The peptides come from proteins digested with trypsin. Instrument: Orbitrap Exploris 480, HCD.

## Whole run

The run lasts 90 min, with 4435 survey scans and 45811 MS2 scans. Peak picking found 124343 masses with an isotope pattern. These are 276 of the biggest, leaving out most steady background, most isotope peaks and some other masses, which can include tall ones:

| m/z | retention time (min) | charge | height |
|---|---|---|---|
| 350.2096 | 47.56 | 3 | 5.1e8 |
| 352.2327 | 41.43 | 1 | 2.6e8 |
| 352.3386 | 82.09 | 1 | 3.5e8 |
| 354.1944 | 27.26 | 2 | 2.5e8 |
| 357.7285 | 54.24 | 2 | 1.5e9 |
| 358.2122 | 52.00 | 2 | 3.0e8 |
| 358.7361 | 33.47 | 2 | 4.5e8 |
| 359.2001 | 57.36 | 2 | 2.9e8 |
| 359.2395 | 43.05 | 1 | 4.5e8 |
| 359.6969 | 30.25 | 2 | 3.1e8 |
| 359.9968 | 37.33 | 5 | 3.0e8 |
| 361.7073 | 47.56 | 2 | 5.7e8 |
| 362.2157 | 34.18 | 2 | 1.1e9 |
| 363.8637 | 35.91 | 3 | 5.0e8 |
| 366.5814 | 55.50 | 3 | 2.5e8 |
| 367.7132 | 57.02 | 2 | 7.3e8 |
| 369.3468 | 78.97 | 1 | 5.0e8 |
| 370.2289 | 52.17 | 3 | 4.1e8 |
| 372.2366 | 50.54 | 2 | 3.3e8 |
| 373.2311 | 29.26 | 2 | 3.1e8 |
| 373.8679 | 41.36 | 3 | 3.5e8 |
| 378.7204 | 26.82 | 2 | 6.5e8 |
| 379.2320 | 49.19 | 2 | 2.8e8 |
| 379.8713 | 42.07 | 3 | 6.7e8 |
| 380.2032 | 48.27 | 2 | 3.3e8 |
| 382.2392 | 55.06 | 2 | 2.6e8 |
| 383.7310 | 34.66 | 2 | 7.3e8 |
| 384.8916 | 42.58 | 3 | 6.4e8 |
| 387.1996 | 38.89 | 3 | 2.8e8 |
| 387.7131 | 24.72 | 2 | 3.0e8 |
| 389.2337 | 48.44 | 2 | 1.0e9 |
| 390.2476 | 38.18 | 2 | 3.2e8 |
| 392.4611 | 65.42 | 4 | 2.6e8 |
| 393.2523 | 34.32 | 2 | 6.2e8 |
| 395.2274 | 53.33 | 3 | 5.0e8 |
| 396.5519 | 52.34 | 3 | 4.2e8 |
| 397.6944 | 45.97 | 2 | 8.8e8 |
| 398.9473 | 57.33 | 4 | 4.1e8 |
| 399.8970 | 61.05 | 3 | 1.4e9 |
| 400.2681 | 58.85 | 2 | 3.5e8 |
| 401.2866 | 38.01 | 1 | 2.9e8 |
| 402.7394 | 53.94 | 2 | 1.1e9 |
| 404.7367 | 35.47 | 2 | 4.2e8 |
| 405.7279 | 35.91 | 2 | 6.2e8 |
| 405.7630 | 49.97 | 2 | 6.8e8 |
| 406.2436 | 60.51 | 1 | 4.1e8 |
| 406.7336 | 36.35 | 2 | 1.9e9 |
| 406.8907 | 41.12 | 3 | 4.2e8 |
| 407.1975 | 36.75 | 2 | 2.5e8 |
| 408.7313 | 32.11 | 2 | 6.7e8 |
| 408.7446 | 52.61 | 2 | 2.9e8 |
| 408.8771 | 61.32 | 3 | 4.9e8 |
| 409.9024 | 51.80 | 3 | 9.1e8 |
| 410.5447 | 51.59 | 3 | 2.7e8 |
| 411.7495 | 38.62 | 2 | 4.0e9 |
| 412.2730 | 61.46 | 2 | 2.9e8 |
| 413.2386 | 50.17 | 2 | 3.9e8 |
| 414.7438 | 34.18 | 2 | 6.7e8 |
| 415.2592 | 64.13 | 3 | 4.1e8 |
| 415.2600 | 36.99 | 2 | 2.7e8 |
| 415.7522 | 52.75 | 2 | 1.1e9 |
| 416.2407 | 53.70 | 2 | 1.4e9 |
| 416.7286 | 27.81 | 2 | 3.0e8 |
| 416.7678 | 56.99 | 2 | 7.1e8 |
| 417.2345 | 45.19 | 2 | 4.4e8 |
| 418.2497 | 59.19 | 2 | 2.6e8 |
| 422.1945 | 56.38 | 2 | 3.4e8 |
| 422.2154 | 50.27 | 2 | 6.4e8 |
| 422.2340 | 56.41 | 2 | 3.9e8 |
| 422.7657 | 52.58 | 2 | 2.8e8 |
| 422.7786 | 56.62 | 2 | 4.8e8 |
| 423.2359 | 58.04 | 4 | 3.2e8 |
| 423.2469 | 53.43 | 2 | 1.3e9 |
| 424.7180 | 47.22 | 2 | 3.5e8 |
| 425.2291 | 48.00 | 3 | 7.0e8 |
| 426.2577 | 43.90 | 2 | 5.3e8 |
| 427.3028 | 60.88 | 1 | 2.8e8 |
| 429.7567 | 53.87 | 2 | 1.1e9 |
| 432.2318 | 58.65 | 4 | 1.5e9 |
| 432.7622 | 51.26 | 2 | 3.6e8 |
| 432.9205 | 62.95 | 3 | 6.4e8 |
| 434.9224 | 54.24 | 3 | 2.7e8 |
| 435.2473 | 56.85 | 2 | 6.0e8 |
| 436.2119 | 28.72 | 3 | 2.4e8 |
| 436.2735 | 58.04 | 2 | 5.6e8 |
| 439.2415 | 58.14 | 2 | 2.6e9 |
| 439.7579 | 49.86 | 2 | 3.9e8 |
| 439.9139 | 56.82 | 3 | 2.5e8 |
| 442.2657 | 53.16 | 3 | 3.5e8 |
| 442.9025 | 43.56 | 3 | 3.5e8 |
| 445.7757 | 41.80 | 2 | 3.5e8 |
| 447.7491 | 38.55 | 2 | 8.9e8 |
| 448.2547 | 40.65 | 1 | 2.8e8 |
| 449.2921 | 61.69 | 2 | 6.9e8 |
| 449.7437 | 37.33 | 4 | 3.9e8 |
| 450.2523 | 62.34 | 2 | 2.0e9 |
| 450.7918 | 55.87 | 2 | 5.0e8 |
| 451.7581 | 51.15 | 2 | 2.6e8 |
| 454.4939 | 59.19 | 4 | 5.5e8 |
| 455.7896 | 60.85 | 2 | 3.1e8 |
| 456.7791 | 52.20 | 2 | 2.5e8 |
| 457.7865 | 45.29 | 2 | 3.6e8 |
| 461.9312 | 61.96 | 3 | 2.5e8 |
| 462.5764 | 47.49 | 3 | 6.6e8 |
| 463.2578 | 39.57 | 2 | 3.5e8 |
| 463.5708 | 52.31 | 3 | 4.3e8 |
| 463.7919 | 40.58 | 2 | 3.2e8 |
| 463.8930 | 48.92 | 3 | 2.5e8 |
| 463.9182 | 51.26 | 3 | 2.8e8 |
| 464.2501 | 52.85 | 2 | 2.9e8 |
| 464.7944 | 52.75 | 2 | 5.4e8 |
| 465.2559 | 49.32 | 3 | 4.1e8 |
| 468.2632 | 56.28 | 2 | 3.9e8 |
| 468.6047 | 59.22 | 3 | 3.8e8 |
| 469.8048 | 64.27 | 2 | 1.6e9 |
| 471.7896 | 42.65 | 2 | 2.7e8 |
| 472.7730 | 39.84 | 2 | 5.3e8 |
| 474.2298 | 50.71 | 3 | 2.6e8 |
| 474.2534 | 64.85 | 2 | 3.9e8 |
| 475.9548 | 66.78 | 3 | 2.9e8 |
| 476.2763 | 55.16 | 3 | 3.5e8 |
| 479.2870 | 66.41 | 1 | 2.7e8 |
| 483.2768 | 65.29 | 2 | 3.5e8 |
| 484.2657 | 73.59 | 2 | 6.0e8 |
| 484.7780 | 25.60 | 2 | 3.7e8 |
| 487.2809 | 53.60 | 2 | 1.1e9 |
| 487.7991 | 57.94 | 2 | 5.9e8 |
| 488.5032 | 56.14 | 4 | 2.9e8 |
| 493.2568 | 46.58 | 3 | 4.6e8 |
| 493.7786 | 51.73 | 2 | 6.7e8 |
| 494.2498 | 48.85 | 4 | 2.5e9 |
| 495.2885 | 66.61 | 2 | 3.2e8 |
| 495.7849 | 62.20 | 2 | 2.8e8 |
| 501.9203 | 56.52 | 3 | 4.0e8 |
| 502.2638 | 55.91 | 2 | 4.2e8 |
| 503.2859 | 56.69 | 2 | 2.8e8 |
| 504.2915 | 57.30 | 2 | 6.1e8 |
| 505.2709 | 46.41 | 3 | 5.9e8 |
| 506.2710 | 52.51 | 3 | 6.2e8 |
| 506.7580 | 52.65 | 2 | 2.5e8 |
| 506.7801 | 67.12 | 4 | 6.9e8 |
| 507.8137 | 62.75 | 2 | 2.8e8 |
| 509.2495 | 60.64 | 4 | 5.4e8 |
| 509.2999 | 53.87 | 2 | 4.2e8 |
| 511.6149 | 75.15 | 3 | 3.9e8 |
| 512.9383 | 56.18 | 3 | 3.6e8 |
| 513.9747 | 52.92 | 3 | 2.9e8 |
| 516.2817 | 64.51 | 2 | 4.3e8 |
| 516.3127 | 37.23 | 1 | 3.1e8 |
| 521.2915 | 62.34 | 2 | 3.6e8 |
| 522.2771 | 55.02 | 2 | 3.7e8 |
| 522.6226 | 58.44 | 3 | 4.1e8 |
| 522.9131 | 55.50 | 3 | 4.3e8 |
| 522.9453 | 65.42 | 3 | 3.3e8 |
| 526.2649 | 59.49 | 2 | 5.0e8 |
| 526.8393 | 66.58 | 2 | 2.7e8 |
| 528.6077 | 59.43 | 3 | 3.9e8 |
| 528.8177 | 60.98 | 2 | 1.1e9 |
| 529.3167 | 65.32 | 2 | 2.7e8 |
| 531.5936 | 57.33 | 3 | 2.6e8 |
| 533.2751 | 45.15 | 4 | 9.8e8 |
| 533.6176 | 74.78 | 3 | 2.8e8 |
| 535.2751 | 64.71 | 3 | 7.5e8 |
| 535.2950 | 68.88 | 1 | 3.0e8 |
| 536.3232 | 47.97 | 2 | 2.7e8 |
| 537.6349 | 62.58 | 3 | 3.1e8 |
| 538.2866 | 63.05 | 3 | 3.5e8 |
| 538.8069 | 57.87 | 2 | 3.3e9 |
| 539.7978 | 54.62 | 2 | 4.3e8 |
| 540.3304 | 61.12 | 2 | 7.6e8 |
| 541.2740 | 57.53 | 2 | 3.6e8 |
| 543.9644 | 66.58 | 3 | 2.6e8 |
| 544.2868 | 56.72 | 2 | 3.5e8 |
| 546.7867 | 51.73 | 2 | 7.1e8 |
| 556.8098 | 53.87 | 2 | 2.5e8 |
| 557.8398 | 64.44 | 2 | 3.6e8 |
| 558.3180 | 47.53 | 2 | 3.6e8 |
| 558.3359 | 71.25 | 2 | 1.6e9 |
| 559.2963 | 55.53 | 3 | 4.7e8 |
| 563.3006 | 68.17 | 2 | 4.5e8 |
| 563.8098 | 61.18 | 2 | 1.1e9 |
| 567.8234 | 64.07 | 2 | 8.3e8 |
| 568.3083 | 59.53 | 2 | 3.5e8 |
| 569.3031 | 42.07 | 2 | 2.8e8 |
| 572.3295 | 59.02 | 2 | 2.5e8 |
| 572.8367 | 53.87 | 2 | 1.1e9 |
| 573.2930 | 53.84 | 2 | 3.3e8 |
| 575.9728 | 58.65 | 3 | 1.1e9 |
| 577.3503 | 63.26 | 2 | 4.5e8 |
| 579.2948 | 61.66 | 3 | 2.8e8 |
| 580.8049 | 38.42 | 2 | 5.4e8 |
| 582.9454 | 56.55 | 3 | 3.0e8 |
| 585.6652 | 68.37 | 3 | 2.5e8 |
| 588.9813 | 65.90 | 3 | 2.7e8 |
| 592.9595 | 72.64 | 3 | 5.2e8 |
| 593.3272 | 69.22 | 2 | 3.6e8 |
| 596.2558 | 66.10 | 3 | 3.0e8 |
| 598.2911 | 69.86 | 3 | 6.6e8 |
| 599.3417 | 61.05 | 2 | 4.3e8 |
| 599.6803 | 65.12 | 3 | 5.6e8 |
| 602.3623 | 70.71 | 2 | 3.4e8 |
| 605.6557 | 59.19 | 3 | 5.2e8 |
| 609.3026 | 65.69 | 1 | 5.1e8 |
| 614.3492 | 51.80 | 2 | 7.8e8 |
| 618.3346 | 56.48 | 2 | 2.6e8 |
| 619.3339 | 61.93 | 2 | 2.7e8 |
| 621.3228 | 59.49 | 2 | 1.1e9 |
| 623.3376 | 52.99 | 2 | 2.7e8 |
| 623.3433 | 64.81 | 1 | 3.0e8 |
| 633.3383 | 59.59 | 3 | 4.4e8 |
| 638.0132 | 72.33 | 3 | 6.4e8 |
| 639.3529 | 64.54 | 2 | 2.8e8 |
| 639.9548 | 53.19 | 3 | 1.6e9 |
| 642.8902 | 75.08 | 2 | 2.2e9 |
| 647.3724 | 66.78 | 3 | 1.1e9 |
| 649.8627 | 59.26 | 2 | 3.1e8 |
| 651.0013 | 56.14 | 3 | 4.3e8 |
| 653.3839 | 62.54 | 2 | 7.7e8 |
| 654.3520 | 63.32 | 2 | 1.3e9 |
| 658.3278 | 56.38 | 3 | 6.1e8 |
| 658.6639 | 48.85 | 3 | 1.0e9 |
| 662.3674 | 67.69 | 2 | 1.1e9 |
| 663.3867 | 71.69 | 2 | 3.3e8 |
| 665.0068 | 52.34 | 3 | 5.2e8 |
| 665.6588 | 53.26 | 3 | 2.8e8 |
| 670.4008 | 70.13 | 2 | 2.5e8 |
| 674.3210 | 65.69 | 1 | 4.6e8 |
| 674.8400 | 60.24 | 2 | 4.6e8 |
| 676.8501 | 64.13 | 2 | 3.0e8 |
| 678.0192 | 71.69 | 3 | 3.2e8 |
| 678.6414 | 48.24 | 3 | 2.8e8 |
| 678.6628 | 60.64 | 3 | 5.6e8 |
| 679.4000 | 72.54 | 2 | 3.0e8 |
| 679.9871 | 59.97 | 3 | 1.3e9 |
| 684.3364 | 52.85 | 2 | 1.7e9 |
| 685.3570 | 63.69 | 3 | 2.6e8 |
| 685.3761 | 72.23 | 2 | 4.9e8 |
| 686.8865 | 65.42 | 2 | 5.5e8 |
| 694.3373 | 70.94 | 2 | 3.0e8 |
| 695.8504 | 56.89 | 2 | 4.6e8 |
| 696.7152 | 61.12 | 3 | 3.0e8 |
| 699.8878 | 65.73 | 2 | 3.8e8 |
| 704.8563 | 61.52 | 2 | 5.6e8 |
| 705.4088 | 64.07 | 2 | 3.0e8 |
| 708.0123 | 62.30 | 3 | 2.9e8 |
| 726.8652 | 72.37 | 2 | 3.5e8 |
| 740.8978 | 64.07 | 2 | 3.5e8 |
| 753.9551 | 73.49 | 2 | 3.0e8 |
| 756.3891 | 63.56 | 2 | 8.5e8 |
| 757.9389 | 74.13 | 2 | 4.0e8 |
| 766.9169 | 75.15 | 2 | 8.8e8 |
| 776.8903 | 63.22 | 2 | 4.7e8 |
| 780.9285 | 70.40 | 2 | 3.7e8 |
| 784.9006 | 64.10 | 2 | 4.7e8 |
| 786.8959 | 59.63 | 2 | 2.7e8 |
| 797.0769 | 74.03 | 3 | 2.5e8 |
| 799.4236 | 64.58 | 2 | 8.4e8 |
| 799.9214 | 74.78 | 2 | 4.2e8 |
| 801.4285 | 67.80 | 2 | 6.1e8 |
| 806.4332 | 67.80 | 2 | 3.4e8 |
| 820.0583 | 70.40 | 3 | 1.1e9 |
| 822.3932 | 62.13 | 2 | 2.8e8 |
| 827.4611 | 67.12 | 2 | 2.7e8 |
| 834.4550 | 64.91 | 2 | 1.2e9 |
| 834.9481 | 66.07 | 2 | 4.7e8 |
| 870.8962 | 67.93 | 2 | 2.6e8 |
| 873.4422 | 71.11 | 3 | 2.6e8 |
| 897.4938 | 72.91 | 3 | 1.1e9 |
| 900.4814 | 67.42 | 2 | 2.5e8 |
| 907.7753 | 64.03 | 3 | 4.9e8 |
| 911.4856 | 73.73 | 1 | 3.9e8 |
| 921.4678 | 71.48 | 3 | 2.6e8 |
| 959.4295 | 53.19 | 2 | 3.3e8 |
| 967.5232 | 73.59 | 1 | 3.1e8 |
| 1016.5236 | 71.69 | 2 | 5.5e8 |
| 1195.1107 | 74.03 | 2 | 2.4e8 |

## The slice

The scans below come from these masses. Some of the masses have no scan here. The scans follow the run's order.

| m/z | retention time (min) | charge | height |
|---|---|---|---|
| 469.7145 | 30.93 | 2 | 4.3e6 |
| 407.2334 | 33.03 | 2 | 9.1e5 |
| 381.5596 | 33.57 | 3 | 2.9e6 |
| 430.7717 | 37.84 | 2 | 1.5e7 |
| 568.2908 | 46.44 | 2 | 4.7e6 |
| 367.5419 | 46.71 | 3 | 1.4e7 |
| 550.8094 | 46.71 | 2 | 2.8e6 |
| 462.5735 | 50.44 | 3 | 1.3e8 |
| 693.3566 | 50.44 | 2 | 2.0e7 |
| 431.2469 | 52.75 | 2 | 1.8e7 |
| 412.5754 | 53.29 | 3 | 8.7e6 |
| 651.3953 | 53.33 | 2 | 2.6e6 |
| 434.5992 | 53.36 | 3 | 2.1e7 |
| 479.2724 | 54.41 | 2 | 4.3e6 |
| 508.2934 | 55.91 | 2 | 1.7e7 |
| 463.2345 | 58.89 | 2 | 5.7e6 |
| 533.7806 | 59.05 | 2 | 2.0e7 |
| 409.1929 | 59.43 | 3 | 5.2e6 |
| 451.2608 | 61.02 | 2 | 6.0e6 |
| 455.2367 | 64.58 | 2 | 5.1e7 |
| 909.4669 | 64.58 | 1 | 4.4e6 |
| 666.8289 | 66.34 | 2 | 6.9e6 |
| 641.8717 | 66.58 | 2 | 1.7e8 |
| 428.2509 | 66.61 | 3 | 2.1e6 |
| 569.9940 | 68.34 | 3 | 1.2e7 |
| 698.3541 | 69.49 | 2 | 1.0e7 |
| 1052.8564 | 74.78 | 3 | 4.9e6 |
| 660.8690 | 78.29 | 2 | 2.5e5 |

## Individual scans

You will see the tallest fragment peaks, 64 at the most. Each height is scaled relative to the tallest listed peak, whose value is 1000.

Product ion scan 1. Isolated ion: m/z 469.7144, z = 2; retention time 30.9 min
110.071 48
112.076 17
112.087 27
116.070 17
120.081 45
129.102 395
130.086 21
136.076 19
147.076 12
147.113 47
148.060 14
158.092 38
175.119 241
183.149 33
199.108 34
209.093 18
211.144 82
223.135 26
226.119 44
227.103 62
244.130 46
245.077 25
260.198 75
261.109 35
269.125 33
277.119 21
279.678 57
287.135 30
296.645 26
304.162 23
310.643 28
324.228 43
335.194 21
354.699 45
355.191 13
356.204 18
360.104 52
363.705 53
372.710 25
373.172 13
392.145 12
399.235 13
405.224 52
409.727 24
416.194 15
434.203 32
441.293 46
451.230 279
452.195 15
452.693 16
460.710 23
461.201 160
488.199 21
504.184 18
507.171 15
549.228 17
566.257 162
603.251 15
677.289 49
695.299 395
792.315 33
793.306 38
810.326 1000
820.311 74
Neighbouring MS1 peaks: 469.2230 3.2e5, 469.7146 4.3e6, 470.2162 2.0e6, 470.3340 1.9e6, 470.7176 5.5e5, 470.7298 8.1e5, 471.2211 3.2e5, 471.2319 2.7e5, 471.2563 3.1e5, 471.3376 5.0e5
Rank 1: KDEDFER - 0.99
Peak labels: 112.087 immonium R-17, 120.081 immonium F, 158.092 y1-17, 175.119 y1, 226.119 b2-18, 227.103 b2-17, 244.130 b2, 245.077 internal-DE, 277.119 internal-FE, 287.135 y2-17, 304.162 y2, 360.104 internal-DED, 373.172 b3, 392.145 internal-EDF, 434.203 y3-17, 451.230 y3, 460.710 p-18^2, 461.201 p-17^2, 488.199 b4, 507.171 internal-DEDF, 549.228 y4-17, 566.257 y4, 677.289 y5-18, 695.299 y5, 792.315 y6-18, 793.306 y6-17, 810.326 y6

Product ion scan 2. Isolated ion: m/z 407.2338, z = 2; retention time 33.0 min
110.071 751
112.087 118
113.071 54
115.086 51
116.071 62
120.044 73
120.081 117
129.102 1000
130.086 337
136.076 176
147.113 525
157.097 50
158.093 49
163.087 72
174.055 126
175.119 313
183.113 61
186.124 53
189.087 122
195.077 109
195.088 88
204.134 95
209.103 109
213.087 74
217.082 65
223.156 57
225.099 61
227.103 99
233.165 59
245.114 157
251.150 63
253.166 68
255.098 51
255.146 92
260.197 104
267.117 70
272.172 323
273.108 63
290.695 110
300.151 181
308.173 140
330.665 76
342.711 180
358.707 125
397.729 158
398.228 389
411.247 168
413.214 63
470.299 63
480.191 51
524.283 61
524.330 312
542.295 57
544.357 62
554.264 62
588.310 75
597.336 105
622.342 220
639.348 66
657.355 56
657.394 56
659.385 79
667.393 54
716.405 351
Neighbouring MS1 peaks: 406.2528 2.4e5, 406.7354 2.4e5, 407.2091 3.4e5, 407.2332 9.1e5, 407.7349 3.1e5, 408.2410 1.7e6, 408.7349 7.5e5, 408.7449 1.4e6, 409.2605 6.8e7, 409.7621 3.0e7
Rank 1: no confident match

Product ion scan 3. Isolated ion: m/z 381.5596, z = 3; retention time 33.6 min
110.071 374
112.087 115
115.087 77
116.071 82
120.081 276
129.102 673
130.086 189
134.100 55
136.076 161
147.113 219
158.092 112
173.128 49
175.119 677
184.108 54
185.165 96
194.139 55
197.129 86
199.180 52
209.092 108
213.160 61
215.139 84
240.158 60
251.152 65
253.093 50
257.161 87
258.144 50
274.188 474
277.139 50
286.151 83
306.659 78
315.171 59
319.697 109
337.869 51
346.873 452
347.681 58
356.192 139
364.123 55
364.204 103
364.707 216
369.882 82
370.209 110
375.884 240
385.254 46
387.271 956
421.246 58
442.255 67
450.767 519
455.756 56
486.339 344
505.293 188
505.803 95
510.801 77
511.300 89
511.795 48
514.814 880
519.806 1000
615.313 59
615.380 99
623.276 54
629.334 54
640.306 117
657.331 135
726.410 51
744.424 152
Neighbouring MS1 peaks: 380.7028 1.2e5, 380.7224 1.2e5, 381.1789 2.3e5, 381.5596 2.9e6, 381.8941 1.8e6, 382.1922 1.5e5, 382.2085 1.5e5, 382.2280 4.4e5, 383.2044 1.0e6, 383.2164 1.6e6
Rank 1: NKREEVLVR - 0.99
Peak labels: 112.087 immonium R-17, 158.092 y1-17, 175.119 y1, 185.165 internal-VL-28, 194.139 y3^2, 213.160 internal-VL, 257.161 y2-17, 274.188 y2, 286.151 internal-RE, 364.204 y6-17^2, 375.884 p-17^3, 387.271 y3, 442.255 y7-17^2, 450.767 y7^2, 486.339 y4, 505.803 y8-18^2, 514.814 y8^2, 615.380 y5, 629.334 a5, 640.306 b5-17, 657.331 b5, 726.410 y6-18, 744.424 y6

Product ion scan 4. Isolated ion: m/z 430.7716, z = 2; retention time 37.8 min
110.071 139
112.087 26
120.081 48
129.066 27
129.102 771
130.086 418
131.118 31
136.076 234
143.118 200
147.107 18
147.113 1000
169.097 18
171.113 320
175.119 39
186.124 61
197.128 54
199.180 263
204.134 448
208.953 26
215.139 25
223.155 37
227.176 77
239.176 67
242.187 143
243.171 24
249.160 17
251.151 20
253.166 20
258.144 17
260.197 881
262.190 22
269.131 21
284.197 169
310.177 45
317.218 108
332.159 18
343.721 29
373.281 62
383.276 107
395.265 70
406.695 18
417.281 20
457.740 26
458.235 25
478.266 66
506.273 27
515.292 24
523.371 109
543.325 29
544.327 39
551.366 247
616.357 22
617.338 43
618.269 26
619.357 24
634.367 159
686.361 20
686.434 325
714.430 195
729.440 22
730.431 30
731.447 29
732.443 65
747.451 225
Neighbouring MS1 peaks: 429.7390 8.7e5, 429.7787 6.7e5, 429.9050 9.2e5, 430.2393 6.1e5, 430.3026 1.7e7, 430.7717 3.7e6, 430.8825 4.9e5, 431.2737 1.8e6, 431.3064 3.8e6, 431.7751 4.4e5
Rank 1: IIRPAYK - 0.95
Peak labels: 112.087 immonium R-17, 129.102 y1-18, 130.086 y1-17, 136.076 immonium Y, 147.113 y1, 199.180 a2, 227.176 b2, 310.177 y2, 332.159 internal-PAY, 383.276 b3, 478.266 y4, 523.371 a5, 551.366 b5, 617.338 y5-17, 634.367 y5, 686.434 a6, 714.430 b6, 730.431 y6-17, 747.451 y6

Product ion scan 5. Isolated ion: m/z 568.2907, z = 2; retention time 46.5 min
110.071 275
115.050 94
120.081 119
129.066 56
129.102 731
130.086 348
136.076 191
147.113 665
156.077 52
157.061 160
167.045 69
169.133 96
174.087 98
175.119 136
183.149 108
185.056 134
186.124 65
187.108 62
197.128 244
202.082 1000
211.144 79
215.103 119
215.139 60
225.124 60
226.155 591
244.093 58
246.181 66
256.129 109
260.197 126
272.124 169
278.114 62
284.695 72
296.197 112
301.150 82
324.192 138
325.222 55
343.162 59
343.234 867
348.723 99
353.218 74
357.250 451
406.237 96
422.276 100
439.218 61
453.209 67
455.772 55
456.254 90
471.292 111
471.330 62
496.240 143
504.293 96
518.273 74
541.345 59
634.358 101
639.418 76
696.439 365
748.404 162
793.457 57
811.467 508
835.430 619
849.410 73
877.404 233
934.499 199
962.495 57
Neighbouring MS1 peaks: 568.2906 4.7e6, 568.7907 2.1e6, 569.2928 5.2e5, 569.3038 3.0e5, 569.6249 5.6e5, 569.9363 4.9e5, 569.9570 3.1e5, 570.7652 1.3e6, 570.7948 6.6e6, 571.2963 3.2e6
Rank 1: SNVSNYNPIK - 0.99
Peak labels: 129.102 y1-18, 130.086 y1-17, 136.076 immonium Y, 147.113 y1, 174.087 a2, 185.056 b2-17, 202.082 b2, 260.197 y2, 301.150 b3, 357.250 y3, 471.292 y4, 634.358 y5, 748.404 y6, 835.430 y7, 934.499 y8

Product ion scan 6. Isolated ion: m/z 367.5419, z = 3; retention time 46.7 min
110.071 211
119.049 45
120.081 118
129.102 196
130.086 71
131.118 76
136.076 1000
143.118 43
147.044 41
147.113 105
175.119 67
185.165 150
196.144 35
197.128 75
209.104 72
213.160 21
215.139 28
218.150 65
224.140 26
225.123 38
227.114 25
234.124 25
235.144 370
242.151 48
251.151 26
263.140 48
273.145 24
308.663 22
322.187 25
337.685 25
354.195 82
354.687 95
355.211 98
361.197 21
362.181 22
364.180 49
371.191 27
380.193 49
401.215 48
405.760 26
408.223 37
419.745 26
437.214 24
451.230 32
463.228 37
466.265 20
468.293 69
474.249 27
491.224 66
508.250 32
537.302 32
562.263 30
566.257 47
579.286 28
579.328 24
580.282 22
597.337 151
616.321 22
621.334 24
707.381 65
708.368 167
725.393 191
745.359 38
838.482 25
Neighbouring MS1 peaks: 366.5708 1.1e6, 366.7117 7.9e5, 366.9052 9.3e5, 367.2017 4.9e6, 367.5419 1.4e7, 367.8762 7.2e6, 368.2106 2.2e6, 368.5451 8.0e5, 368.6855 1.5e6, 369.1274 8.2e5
Rank 1: YVIQELHAK - 0.99
Peak labels: 110.071 immonium H, 129.102 y1-18, 130.086 y1-17, 136.076 immonium Y, 147.113 y1, 185.165 internal-VI-28, 209.104 internal-HA, 213.160 internal-VI, 218.150 y2, 235.144 a2, 242.151 internal-IQ, 251.151 internal-LH, 263.140 b2, 322.187 internal-LHA, 354.195 y6-18^2, 354.687 y6-17^2, 355.211 y3, 362.181 internal-ELH-18, 371.191 internal-IQE, 380.193 internal-ELH, 419.745 y7^2, 451.230 internal-ELHA, 468.293 y4, 508.250 internal-QELH, 579.328 y5-18, 597.337 y5, 707.381 y6-18, 708.368 y6-17, 725.393 y6, 838.482 y7

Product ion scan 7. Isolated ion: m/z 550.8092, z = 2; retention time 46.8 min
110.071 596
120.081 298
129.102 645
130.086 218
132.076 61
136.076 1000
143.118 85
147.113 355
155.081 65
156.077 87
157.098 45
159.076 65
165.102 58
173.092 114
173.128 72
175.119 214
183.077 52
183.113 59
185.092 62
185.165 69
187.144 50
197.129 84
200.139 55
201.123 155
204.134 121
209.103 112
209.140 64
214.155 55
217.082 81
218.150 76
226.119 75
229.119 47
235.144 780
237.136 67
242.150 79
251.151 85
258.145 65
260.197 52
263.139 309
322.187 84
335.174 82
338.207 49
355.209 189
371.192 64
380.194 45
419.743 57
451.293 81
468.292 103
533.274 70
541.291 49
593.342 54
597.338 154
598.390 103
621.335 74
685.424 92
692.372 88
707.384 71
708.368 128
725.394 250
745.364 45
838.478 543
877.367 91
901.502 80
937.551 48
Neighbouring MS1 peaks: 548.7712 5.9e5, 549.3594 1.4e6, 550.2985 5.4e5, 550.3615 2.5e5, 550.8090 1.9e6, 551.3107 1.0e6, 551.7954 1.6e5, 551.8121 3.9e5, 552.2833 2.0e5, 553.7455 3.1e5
Same neutral mass as scan 6, in a different charge state and at about the same time. Recurring here: scan 6's y1, y2, y3, y4, y5, y6, y7 and y7^2.
Rank 1: YVIQELHAK - 0.99
Peak labels: 110.071 immonium H, 129.102 y1-18, 130.086 y1-17, 136.076 immonium Y, 147.113 y1, 200.139 y2-18, 201.123 y2-17, 209.103 internal-HA, 214.155 internal-IQ-28, 218.150 y2, 235.144 a2, 242.150 internal-IQ, 251.151 internal-LH, 263.139 b2, 322.187 internal-LHA, 355.209 y3, 371.192 internal-IQE, 380.194 internal-ELH, 419.743 y7^2, 468.292 y4, 597.338 y5, 707.384 y6-18, 708.368 y6-17, 725.394 y6, 838.478 y7, 937.551 y8

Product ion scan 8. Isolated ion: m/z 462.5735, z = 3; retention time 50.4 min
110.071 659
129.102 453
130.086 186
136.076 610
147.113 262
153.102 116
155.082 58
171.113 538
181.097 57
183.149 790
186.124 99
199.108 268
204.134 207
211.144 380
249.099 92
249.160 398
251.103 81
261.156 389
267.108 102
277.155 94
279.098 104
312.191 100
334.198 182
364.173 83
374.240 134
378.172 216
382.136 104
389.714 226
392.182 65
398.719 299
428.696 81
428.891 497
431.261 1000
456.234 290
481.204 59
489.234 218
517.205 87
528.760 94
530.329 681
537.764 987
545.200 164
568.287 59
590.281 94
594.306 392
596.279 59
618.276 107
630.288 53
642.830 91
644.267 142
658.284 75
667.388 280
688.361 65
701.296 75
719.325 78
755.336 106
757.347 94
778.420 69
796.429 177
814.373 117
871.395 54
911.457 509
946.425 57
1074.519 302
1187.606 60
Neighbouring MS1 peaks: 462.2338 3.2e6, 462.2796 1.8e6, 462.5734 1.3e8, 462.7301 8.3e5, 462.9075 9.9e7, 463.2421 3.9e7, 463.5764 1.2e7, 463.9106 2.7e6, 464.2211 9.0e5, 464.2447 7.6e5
Rank 1: TPLYDEHVGLGGK - 0.99
Peak labels: 110.071 immonium H, 129.102 y1-18, 130.086 y1-17, 136.076 immonium Y, 147.113 y1, 171.113 a2, 181.097 b2-18, 183.149 internal-PL-28, 186.124 y2-18, 199.108 b2, 204.134 y2, 211.144 internal-PL, 249.099 internal-EH-18, 249.160 internal-LY-28, 251.103 internal-YD-28, 261.156 y3, 267.108 internal-EH, 277.155 internal-LY, 279.098 internal-YD, 312.191 b3, 334.198 y7^2, 374.240 y4, 382.136 internal-DEH, 389.714 y8-18^2, 392.182 internal-LYD, 398.719 y8^2, 428.696 b7^2, 428.891 y12^3, 431.261 y5, 456.234 y9^2, 481.204 internal-DEHV, 489.234 internal-PLYD, 528.760 y10-18^2, 530.329 y6, 537.764 y10^2, 545.200 internal-YDEH, 590.281 b5, 594.306 y11^2, 618.276 internal-PLYDE, 642.830 y12^2, 667.388 y7, 719.325 b6, 755.336 internal-PLYDEH, 778.420 y8-18, 796.429 y8, 911.457 y9, 1074.519 y10, 1187.606 y11

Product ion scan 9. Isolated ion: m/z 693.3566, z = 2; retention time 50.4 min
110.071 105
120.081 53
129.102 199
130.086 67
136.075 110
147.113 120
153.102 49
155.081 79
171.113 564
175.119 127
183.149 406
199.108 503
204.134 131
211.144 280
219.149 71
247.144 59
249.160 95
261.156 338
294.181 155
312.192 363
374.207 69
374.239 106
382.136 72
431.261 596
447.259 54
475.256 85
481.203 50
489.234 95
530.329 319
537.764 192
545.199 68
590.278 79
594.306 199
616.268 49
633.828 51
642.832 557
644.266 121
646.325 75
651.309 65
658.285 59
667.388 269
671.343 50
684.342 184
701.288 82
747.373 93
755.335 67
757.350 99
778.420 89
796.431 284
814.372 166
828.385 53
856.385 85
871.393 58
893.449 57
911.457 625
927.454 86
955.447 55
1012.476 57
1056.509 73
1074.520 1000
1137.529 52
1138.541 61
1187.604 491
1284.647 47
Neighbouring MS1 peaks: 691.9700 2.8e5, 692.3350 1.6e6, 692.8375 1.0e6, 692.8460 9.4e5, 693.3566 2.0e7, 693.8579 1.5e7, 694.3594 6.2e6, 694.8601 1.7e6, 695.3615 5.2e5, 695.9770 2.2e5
Same neutral mass as scan 8, at another charge and at about the same time. Recurring here: scan 8's y7, y8, y9, y10, y10^2, y11, y11^2 and y12^2.
Rank 1: TPLYDEHVGLGGK - 0.99
Peak labels: 110.071 immonium H, 129.102 y1-18, 130.086 y1-17, 136.075 immonium Y, 147.113 y1, 171.113 a2, 183.149 internal-PL-28, 199.108 b2, 204.134 y2, 211.144 internal-PL, 261.156 y3, 294.181 b3-18, 312.192 b3, 374.207 internal-PLY, 374.239 y4, 382.136 internal-DEH, 431.261 y5, 447.259 a4, 475.256 b4, 481.203 internal-DEHV, 489.234 internal-PLYD, 530.329 y6, 537.764 y10^2, 545.199 internal-YDEH, 590.278 b5, 594.306 y11^2, 633.828 y12-18^2, 642.832 y12^2, 667.388 y7, 755.335 internal-PLYDEH, 778.420 y8-18, 796.431 y8, 828.385 a7, 856.385 b7, 893.449 y9-18, 911.457 y9, 927.454 a8, 955.447 b8, 1012.476 b9, 1056.509 y10-18, 1074.520 y10, 1187.604 y11, 1284.647 y12

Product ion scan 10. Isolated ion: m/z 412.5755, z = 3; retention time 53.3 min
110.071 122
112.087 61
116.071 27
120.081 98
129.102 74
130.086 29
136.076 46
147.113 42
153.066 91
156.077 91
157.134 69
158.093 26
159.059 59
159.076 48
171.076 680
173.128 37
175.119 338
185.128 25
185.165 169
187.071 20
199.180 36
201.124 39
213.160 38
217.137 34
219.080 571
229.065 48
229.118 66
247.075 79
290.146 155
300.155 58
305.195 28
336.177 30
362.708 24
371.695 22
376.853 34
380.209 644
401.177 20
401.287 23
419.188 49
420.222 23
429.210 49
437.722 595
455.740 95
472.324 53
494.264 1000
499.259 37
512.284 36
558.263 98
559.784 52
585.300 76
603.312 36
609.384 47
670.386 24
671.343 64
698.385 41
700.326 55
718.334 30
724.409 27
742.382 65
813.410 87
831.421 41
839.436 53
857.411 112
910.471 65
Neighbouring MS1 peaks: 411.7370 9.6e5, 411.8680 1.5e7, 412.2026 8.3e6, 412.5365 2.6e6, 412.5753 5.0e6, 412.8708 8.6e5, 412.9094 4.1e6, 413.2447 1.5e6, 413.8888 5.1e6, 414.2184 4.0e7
Rank 1: VIIADDHALIR - 0.99
Peak labels: 110.071 immonium H, 112.087 immonium R-17, 158.093 y1-17, 175.119 y1, 185.165 a2, 213.160 b2, 305.195 y5^2, 362.708 y6^2, 401.287 y3, 420.222 y7^2, 455.740 y8^2, 472.324 y4, 512.284 y9^2, 609.384 y5, 724.409 y6, 839.436 y7, 910.471 y8

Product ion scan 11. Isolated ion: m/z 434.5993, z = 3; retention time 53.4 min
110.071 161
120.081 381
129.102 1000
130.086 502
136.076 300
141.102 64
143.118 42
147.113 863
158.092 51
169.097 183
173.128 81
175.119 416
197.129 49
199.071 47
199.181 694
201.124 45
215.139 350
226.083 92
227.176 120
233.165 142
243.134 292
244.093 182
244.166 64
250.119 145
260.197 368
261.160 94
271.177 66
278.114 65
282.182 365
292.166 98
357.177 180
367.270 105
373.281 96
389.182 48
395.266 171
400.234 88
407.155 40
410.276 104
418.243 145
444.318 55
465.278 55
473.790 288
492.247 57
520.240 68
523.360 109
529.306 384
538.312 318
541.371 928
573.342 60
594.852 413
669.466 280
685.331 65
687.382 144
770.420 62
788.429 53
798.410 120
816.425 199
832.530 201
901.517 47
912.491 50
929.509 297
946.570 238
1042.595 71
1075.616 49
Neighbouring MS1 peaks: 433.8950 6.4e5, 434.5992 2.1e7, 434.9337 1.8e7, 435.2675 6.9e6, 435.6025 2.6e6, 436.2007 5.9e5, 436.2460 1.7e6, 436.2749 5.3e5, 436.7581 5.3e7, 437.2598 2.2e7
Rank 1: ILENYKPAIIK - 0.99
Peak labels: 129.102 y1-18, 130.086 y1-17, 136.076 immonium Y, 141.102 internal-PA-28, 147.113 y1, 169.097 internal-PA, 199.181 a2, 215.139 internal-LE-28, 226.083 internal-EN-18, 227.176 b2, 243.134 internal-LE, 244.093 internal-EN, 250.119 internal-NY-28, 260.197 y2, 278.114 internal-NY, 282.182 internal-PAI, 292.166 internal-YK, 357.177 internal-LEN, 373.281 y3, 395.266 internal-PAII, 407.155 internal-ENY, 410.276 internal-KPAI, 444.318 y4, 465.278 y8-17^2, 473.790 y8^2, 520.240 internal-LENY, 529.306 y9-18^2, 538.312 y9^2, 541.371 y5, 594.852 y10^2, 669.466 y6, 832.530 y7, 901.517 a8, 912.491 b8-17, 929.509 b8, 946.570 y8, 1042.595 b9, 1075.616 y9

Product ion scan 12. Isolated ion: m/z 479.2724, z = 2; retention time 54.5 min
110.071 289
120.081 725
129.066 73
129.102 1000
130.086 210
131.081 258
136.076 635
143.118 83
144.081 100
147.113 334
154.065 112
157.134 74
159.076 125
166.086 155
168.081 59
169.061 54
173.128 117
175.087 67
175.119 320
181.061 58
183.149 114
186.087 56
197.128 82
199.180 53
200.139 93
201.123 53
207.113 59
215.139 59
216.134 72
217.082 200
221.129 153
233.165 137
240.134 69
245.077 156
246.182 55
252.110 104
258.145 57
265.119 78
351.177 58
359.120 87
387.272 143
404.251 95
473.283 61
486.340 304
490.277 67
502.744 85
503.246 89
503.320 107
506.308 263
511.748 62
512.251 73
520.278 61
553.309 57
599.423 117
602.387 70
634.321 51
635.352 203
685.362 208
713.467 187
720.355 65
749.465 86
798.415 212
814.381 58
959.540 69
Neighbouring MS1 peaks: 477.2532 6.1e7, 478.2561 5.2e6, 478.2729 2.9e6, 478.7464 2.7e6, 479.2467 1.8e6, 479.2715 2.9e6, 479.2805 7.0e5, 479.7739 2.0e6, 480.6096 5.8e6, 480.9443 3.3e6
Rank 1: DENIVLVR - 0.98
Peak labels: 175.119 y1, 217.082 a2, 245.077 b2, 359.120 b3, 387.272 y3, 486.340 y4, 599.423 y5, 713.467 y6

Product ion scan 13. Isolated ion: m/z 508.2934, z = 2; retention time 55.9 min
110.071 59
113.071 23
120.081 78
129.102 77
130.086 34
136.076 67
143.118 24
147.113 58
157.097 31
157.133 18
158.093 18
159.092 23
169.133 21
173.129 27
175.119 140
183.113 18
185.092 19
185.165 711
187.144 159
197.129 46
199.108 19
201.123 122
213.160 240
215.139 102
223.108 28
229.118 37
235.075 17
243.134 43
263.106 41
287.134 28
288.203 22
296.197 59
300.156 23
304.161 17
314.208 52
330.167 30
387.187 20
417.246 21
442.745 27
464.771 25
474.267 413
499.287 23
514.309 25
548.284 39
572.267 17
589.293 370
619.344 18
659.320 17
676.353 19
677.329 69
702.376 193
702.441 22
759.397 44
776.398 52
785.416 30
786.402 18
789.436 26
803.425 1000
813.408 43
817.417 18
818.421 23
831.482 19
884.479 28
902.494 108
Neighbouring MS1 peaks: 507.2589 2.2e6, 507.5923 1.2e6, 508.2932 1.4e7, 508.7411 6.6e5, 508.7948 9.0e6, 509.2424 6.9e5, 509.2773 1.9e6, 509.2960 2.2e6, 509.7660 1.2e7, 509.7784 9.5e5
Rank 1: LVTLDGIER - 0.99
Peak labels: 158.093 y1-17, 173.129 internal-VT-28, 175.119 y1, 183.113 internal-VT-18, 185.165 a2, 187.144 internal-TL-28, 197.129 internal-TL-18, 201.123 internal-VT, 213.160 b2, 215.139 internal-TL, 229.118 internal-LD, 243.134 internal-IE, 287.134 y2-17, 296.197 b3-18, 300.156 internal-GIE, 304.161 y2, 314.208 b3, 330.167 internal-TLD, 387.187 internal-TLDG, 417.246 y3, 442.745 y8-18^2, 474.267 y4, 499.287 p-18^2, 572.267 y5-17, 589.293 y5, 702.376 y6, 785.416 y7-18, 786.402 y7-17, 803.425 y7, 884.479 y8-18, 902.494 y8

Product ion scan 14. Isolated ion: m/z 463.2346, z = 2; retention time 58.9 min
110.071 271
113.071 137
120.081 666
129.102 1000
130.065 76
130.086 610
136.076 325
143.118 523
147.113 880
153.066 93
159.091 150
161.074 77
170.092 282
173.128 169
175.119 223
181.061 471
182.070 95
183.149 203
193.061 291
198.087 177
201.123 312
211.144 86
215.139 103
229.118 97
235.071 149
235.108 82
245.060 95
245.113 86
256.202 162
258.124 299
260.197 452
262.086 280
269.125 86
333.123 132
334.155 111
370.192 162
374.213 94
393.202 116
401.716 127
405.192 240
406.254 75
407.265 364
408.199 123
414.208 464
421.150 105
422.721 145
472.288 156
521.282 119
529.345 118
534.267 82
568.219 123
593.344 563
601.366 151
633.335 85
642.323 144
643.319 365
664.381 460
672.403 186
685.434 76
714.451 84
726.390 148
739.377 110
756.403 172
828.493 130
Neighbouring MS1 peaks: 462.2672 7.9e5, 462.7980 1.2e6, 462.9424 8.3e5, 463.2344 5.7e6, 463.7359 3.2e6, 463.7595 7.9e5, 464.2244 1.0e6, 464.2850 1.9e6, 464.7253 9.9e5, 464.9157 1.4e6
Rank 1: NM[Oxidation]AWFLK - 0.99
Peak labels: 120.081 immonium F, 129.102 y1-18, 130.086 y1-17, 147.113 y1, 159.091 immonium W, 198.087 b2-64, 245.060 b2-17, 260.197 y2, 262.086 b2, 269.125 b3-64, 333.123 b3, 405.192 internal-AWF, 407.265 y3, 593.344 y4, 664.381 y5

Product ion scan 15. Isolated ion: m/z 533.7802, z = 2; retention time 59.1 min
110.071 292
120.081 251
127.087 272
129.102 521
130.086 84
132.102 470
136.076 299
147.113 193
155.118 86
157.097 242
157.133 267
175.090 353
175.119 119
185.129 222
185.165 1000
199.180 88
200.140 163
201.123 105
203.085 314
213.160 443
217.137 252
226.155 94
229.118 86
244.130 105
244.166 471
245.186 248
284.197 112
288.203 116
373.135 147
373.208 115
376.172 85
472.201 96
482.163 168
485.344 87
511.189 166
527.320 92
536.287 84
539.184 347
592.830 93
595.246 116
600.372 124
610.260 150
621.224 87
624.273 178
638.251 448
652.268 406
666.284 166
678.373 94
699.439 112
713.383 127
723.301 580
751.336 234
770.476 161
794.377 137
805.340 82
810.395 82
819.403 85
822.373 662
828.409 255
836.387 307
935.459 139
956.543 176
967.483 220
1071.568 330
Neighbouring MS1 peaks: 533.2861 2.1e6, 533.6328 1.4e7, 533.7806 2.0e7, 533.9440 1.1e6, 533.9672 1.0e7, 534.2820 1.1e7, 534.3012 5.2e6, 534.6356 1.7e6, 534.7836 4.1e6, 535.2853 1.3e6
Rank 1: VGDDNHIALI - 0.99
Peak labels: 110.071 immonium H, 129.102 a2, 132.102 y1, 157.097 b2, 244.130 a3, 245.186 y2, 376.172 b7^2, 482.163 internal-DDNH, 610.260 a6, 621.224 b6-17, 638.251 b6, 751.336 b7, 794.377 a8, 805.340 b8-17, 822.373 b8, 935.459 b9, 967.483 y9

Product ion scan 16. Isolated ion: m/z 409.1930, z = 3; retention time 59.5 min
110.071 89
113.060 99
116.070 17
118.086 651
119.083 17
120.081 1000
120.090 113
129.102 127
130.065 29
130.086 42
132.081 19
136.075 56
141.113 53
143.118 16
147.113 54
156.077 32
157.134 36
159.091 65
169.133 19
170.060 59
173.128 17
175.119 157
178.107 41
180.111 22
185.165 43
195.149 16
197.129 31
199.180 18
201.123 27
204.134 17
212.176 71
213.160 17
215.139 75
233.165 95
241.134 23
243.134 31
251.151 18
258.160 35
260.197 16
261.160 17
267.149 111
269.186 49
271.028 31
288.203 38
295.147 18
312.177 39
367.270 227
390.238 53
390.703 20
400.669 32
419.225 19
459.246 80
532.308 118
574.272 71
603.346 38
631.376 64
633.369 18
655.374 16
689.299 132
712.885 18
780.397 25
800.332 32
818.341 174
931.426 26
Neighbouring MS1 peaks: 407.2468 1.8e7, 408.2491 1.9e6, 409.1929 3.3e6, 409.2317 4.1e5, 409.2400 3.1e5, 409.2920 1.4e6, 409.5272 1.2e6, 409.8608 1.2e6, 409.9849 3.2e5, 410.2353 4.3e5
Rank 1: FFLEDDFHR - 0.99
Peak labels: 110.071 immonium H, 120.081 immonium F, 175.119 y1, 215.139 internal-LE-28, 233.165 internal-FL-28, 243.134 internal-LE, 261.160 internal-FL, 267.149 a2, 295.147 b2, 312.177 y2, 400.669 y6-18^2, 459.246 y3, 574.272 y4, 689.299 y5, 800.332 y6-18, 818.341 y6, 931.426 y7

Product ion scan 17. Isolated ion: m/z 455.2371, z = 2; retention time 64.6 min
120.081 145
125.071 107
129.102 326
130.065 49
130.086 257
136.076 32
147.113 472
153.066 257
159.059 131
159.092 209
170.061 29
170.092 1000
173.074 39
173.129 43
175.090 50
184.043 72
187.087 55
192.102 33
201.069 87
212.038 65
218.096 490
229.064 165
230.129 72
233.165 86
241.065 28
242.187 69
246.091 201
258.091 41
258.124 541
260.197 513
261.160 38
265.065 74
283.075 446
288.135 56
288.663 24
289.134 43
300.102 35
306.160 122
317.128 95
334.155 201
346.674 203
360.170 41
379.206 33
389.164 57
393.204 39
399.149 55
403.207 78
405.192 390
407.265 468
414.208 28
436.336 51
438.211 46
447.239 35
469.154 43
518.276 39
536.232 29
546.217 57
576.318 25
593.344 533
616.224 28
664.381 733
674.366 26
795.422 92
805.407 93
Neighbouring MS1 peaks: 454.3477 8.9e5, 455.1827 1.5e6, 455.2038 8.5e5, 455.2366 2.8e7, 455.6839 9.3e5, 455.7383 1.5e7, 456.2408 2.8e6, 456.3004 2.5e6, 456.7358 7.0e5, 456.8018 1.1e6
Compared with scan 14, the neutral mass is about 16.00 Da lighter. The peaks in common include that scan's y1, y2, y3, y4 and y5. Moved by the same mass: that scan's b2 to 246.091, b3 to 317.128.
Rank 1: NMAWFLK - 0.99
Peak labels: 120.081 immonium F, 129.102 y1-18, 130.086 y1-17, 147.113 y1, 159.092 immonium W, 218.096 a2, 229.064 b2-17, 230.129 internal-AW-28, 233.165 internal-FL-28, 242.187 y2-18, 246.091 b2, 258.124 internal-AW, 260.197 y2, 261.160 internal-FL, 288.663 y4-17^2, 289.134 a3, 300.102 b3-17, 306.160 internal-WF-28, 317.128 b3, 334.155 internal-WF, 389.164 internal-MAW, 405.192 internal-AWF, 407.265 y3, 447.239 internal-WFL, 518.276 internal-AWFL, 536.232 internal-MAWF, 576.318 y4-17, 593.344 y4, 664.381 y5, 795.422 y6

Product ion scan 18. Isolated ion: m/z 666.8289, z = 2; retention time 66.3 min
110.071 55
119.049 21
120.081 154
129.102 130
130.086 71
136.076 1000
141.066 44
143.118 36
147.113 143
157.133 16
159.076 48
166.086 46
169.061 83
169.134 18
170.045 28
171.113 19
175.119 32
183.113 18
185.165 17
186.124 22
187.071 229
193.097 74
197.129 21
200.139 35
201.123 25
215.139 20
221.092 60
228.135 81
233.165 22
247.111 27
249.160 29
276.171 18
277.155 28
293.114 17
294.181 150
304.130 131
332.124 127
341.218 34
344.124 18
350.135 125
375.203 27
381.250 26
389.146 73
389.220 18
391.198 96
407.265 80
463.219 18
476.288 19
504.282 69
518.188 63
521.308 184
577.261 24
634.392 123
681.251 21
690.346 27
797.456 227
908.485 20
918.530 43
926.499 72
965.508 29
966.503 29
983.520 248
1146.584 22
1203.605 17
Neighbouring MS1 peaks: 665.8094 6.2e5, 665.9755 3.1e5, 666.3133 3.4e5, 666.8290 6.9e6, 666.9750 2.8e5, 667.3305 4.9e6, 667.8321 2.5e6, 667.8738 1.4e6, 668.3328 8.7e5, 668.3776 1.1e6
Rank 1: EGYGEYINLFK - 0.99
Peak labels: 120.081 immonium F, 129.102 y1-18, 130.086 y1-17, 136.076 immonium Y, 147.113 y1, 159.076 a2, 169.061 b2-18, 187.071 b2, 193.097 internal-GY-28, 200.139 internal-IN-28, 221.092 internal-GY, 228.135 internal-IN, 276.171 y2-18, 277.155 y2-17, 293.114 internal-EY, 294.181 y2, 332.124 b3-18, 341.218 internal-INL, 350.135 b3, 375.203 internal-NLF, 389.146 b4-18, 391.198 internal-YIN, 407.265 y3, 463.219 internal-GEYI, 504.282 y4-17, 518.188 b5-18, 521.308 y4, 634.392 y5, 681.251 b6-18, 797.456 y6, 908.485 y7-18, 926.499 y7, 965.508 y8-18, 966.503 y8-18 isotope, 983.520 y8, 1146.584 y9, 1203.605 y10

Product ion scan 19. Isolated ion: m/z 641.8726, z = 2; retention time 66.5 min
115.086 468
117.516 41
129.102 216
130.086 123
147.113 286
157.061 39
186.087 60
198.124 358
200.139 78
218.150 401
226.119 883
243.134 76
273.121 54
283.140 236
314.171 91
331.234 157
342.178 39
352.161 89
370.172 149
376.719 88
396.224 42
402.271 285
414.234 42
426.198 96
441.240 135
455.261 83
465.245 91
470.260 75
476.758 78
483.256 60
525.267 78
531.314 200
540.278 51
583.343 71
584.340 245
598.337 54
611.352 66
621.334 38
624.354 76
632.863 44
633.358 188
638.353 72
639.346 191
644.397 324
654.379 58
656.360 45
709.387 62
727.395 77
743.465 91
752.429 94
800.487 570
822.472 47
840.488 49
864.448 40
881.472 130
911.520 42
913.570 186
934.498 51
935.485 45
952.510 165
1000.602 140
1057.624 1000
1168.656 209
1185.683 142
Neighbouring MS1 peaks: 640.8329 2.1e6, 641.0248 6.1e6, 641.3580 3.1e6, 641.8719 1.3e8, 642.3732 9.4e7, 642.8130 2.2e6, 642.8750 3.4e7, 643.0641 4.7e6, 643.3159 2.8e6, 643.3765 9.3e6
Rank 1: PQGSLGVLEALAK - 0.99
Peak labels: 129.102 y1-18, 130.086 y1-17, 147.113 y1, 186.087 internal-QG, 198.124 a2, 200.139 y2-18, 218.150 y2, 226.119 b2, 243.134 internal-LE, 273.121 internal-QGS, 283.140 b3, 314.171 internal-LEA, 331.234 y3, 342.178 a4, 352.161 b4-18, 370.172 b4, 402.271 y4, 455.261 a5, 465.245 b5-18, 483.256 b5, 531.314 y5, 540.278 b6, 584.340 y12-18^2, 611.352 a7, 621.334 b7-18, 632.863 p-18^2, 633.358 p-17^2, 639.346 b7, 644.397 y6, 743.465 y7, 752.429 b8, 800.487 y8, 864.448 b9-17, 881.472 b9, 913.570 y9, 934.498 b10-18, 935.485 b10-17, 952.510 b10, 1000.602 y10, 1057.624 y11, 1168.656 y12-17, 1185.683 y12

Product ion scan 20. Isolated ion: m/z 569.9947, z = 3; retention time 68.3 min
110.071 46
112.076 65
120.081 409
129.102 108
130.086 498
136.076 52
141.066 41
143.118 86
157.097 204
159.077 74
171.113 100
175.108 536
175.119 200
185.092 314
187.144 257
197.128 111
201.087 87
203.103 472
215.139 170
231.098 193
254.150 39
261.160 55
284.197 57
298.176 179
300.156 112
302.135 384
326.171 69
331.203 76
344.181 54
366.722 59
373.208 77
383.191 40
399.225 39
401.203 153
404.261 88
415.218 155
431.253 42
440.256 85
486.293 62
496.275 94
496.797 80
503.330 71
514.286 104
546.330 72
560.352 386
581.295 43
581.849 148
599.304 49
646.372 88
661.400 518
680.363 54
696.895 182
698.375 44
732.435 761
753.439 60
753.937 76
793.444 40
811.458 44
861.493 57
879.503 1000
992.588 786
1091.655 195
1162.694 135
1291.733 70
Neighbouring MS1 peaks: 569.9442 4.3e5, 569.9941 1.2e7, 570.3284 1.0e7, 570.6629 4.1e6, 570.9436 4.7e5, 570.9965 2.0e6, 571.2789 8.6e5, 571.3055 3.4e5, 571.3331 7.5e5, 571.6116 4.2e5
Rank 1: TTLTEAVLFATGVTKR - 0.99
Peak labels: 120.081 immonium F, 129.102 internal-GV-28, 141.066 internal-TG-18, 143.118 internal-AV-28, 157.097 internal-GV, 159.077 internal-TG, 171.113 internal-AV, 175.108 a2, 175.119 y1, 185.092 b2-18, 187.144 internal-TL-28, 197.128 internal-TL-18, 201.087 internal-EA, 203.103 b2, 215.139 internal-TL, 231.098 internal-TE, 261.160 internal-LF, 284.197 internal-AVL, 298.176 b3-18, 300.156 internal-EAV, 302.135 internal-TEA, 326.171 internal-LTE-18, 331.203 y6^2, 344.181 internal-LTE, 366.722 y7^2, 399.225 b4-18, 401.203 internal-TEAV, 404.261 y3, 415.218 internal-LTEA, 431.253 y8-18^2, 440.256 y8^2, 496.797 y9^2, 503.330 y4, 546.330 y10^2, 560.352 y5, 581.849 y11^2, 599.304 b6-18, 646.372 y12^2, 661.400 y6, 696.895 y13^2, 698.375 b7-18, 732.435 y7, 753.439 y14^2, 753.937 y14^2 isotope, 811.458 b8-18, 861.493 y8-18, 879.503 y8, 992.588 y9, 1091.655 y10, 1162.694 y11, 1291.733 y12

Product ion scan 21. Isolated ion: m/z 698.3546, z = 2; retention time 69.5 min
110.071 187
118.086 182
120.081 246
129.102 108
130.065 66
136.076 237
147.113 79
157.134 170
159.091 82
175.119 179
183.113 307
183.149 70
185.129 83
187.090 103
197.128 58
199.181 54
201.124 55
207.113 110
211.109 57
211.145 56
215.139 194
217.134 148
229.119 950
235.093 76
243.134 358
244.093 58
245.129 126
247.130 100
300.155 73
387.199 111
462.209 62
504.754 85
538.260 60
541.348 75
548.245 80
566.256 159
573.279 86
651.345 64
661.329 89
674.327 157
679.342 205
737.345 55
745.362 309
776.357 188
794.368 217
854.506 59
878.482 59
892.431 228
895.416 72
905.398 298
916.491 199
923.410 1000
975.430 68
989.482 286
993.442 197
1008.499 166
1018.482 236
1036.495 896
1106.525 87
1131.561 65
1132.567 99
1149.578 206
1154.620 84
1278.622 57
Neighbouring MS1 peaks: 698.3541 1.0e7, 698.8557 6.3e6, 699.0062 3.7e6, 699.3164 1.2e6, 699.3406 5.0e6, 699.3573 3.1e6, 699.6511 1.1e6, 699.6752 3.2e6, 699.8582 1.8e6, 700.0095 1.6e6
Rank 1: EGIEHLDEILEV - 0.99
Peak labels: 110.071 immonium H, 118.086 y1, 215.139 internal-IE-28, 229.119 y2-18, 243.134 internal-IE, 247.130 y2, 300.155 b3, 462.209 b8^2, 538.260 a5, 548.245 b5-18, 566.256 b5, 651.345 a6, 661.329 b6-18, 679.342 b6, 776.357 b7-18, 794.368 b7, 895.416 a8, 905.398 b8-18, 923.410 b8, 1008.499 a9, 1018.482 b9-18, 1036.495 b9, 1131.561 b10-18, 1149.578 b10, 1278.622 b11

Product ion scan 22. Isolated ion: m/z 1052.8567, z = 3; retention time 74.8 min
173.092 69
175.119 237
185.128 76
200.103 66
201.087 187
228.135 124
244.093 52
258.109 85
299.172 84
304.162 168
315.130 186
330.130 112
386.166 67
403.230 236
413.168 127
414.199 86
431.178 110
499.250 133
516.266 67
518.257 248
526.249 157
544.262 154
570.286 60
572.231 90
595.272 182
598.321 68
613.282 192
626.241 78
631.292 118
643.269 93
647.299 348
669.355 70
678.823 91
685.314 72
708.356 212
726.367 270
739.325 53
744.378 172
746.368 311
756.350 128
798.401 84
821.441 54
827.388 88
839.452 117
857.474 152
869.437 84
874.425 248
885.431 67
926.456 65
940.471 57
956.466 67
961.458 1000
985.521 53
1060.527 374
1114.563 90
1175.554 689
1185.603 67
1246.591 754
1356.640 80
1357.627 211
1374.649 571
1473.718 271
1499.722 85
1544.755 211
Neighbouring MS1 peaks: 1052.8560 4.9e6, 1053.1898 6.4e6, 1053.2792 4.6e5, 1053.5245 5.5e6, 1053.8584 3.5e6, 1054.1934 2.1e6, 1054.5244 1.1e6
Rank 1: AEETLSLIQEAGGEALAVQADVSQVEDVER - 0.99
Peak labels: 173.092 a2, 175.119 y1, 185.128 internal-AL, 200.103 internal-QA, 201.087 b2, 228.135 internal-VQ, 244.093 internal-GGE, 258.109 internal-QE, 299.172 internal-AVQ, 304.162 y2, 315.130 internal-QAD, 330.130 b3, 386.166 internal-QEAG, 403.230 y3, 413.168 b4-18, 414.199 internal-VQAD, 431.178 b4, 516.266 a5, 518.257 y4, 526.249 b5-18, 544.262 b5, 613.282 b6-18, 631.292 b6, 647.299 y5, 678.823 y12-18^2, 726.367 b7-18, 744.378 b7, 746.368 y6, 839.452 b8-18, 874.425 y7, 961.458 y8, 985.521 b9, 1060.527 y9, 1114.563 b10, 1175.554 y10, 1185.603 b11, 1246.591 y11, 1356.640 y12-18, 1357.627 y12-17, 1374.649 y12, 1473.718 y13, 1499.722 b15, 1544.755 y14

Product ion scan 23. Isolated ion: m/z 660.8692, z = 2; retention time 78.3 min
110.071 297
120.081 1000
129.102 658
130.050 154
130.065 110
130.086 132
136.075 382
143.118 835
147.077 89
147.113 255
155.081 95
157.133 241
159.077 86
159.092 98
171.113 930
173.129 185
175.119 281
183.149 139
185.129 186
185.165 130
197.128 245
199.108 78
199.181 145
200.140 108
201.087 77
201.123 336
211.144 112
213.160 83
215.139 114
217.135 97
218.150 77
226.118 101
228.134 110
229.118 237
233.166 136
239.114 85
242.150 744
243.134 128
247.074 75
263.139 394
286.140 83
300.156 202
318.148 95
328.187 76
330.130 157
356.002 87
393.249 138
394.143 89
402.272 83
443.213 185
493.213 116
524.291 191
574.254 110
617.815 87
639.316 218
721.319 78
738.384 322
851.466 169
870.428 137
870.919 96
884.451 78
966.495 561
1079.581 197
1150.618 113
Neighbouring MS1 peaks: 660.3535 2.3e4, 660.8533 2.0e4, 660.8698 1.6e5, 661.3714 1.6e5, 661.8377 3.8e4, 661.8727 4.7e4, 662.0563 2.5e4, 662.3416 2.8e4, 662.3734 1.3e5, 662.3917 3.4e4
Rank 1: GLALDIVDMFVK - 0.90
Peak labels: 120.081 immonium F, 129.102 y1-18, 130.086 y1-17, 143.118 a2, 147.113 y1, 157.133 internal-LA-28, 171.113 b2, 185.129 internal-LA, 185.165 internal-IV-28, 201.123 internal-LD-28, 213.160 internal-IV, 229.118 internal-LD, 242.150 b3, 247.074 internal-DM, 300.156 internal-ALD, 328.187 internal-DIV, 393.249 y3, 394.143 internal-DMF, 443.213 internal-DIVD, 493.213 internal-VDMF, 524.291 y4, 639.316 y5, 738.384 y6, 851.466 y7, 966.495 y8, 1079.581 y9, 1150.618 y10

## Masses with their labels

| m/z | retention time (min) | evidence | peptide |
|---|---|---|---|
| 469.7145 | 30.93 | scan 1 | KDEDFER |
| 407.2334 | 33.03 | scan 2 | unknown |
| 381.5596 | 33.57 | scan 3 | NKREEVLVR |
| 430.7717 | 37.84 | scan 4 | IIRPAYK |
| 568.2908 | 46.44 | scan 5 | SNVSNYNPIK |
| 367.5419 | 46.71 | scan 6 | YVIQELHAK |
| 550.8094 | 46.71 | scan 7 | YVIQELHAK |
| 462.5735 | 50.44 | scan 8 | TPLYDEHVGLGGK |
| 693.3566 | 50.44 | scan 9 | TPLYDEHVGLGGK |
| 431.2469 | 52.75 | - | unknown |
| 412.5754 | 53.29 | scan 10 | VIIADDHALIR |
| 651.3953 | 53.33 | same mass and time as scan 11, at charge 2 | ILENYKPAIIK |
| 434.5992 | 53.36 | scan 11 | ILENYKPAIIK |
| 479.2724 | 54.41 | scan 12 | DENIVLVR |
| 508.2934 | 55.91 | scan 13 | LVTLDGIER |
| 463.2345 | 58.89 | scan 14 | NM[Oxidation]AWFLK |
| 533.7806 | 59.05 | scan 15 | VGDDNHIALI |
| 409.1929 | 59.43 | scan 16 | FFLEDDFHR |
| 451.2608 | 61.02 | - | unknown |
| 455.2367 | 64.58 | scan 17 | NMAWFLK |
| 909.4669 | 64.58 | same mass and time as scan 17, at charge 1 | NMAWFLK |
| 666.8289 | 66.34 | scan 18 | EGYGEYINLFK |
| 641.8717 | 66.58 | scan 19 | PQGSLGVLEALAK |
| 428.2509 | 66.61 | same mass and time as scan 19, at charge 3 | PQGSLGVLEALAK |
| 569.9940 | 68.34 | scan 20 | TTLTEAVLFATGVTKR |
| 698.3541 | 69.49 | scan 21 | EGIEHLDEILEV |
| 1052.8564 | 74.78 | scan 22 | AEETLSLIQEAGGEALAVQADVSQVEDVER |
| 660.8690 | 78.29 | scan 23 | GLALDIVDMFVK |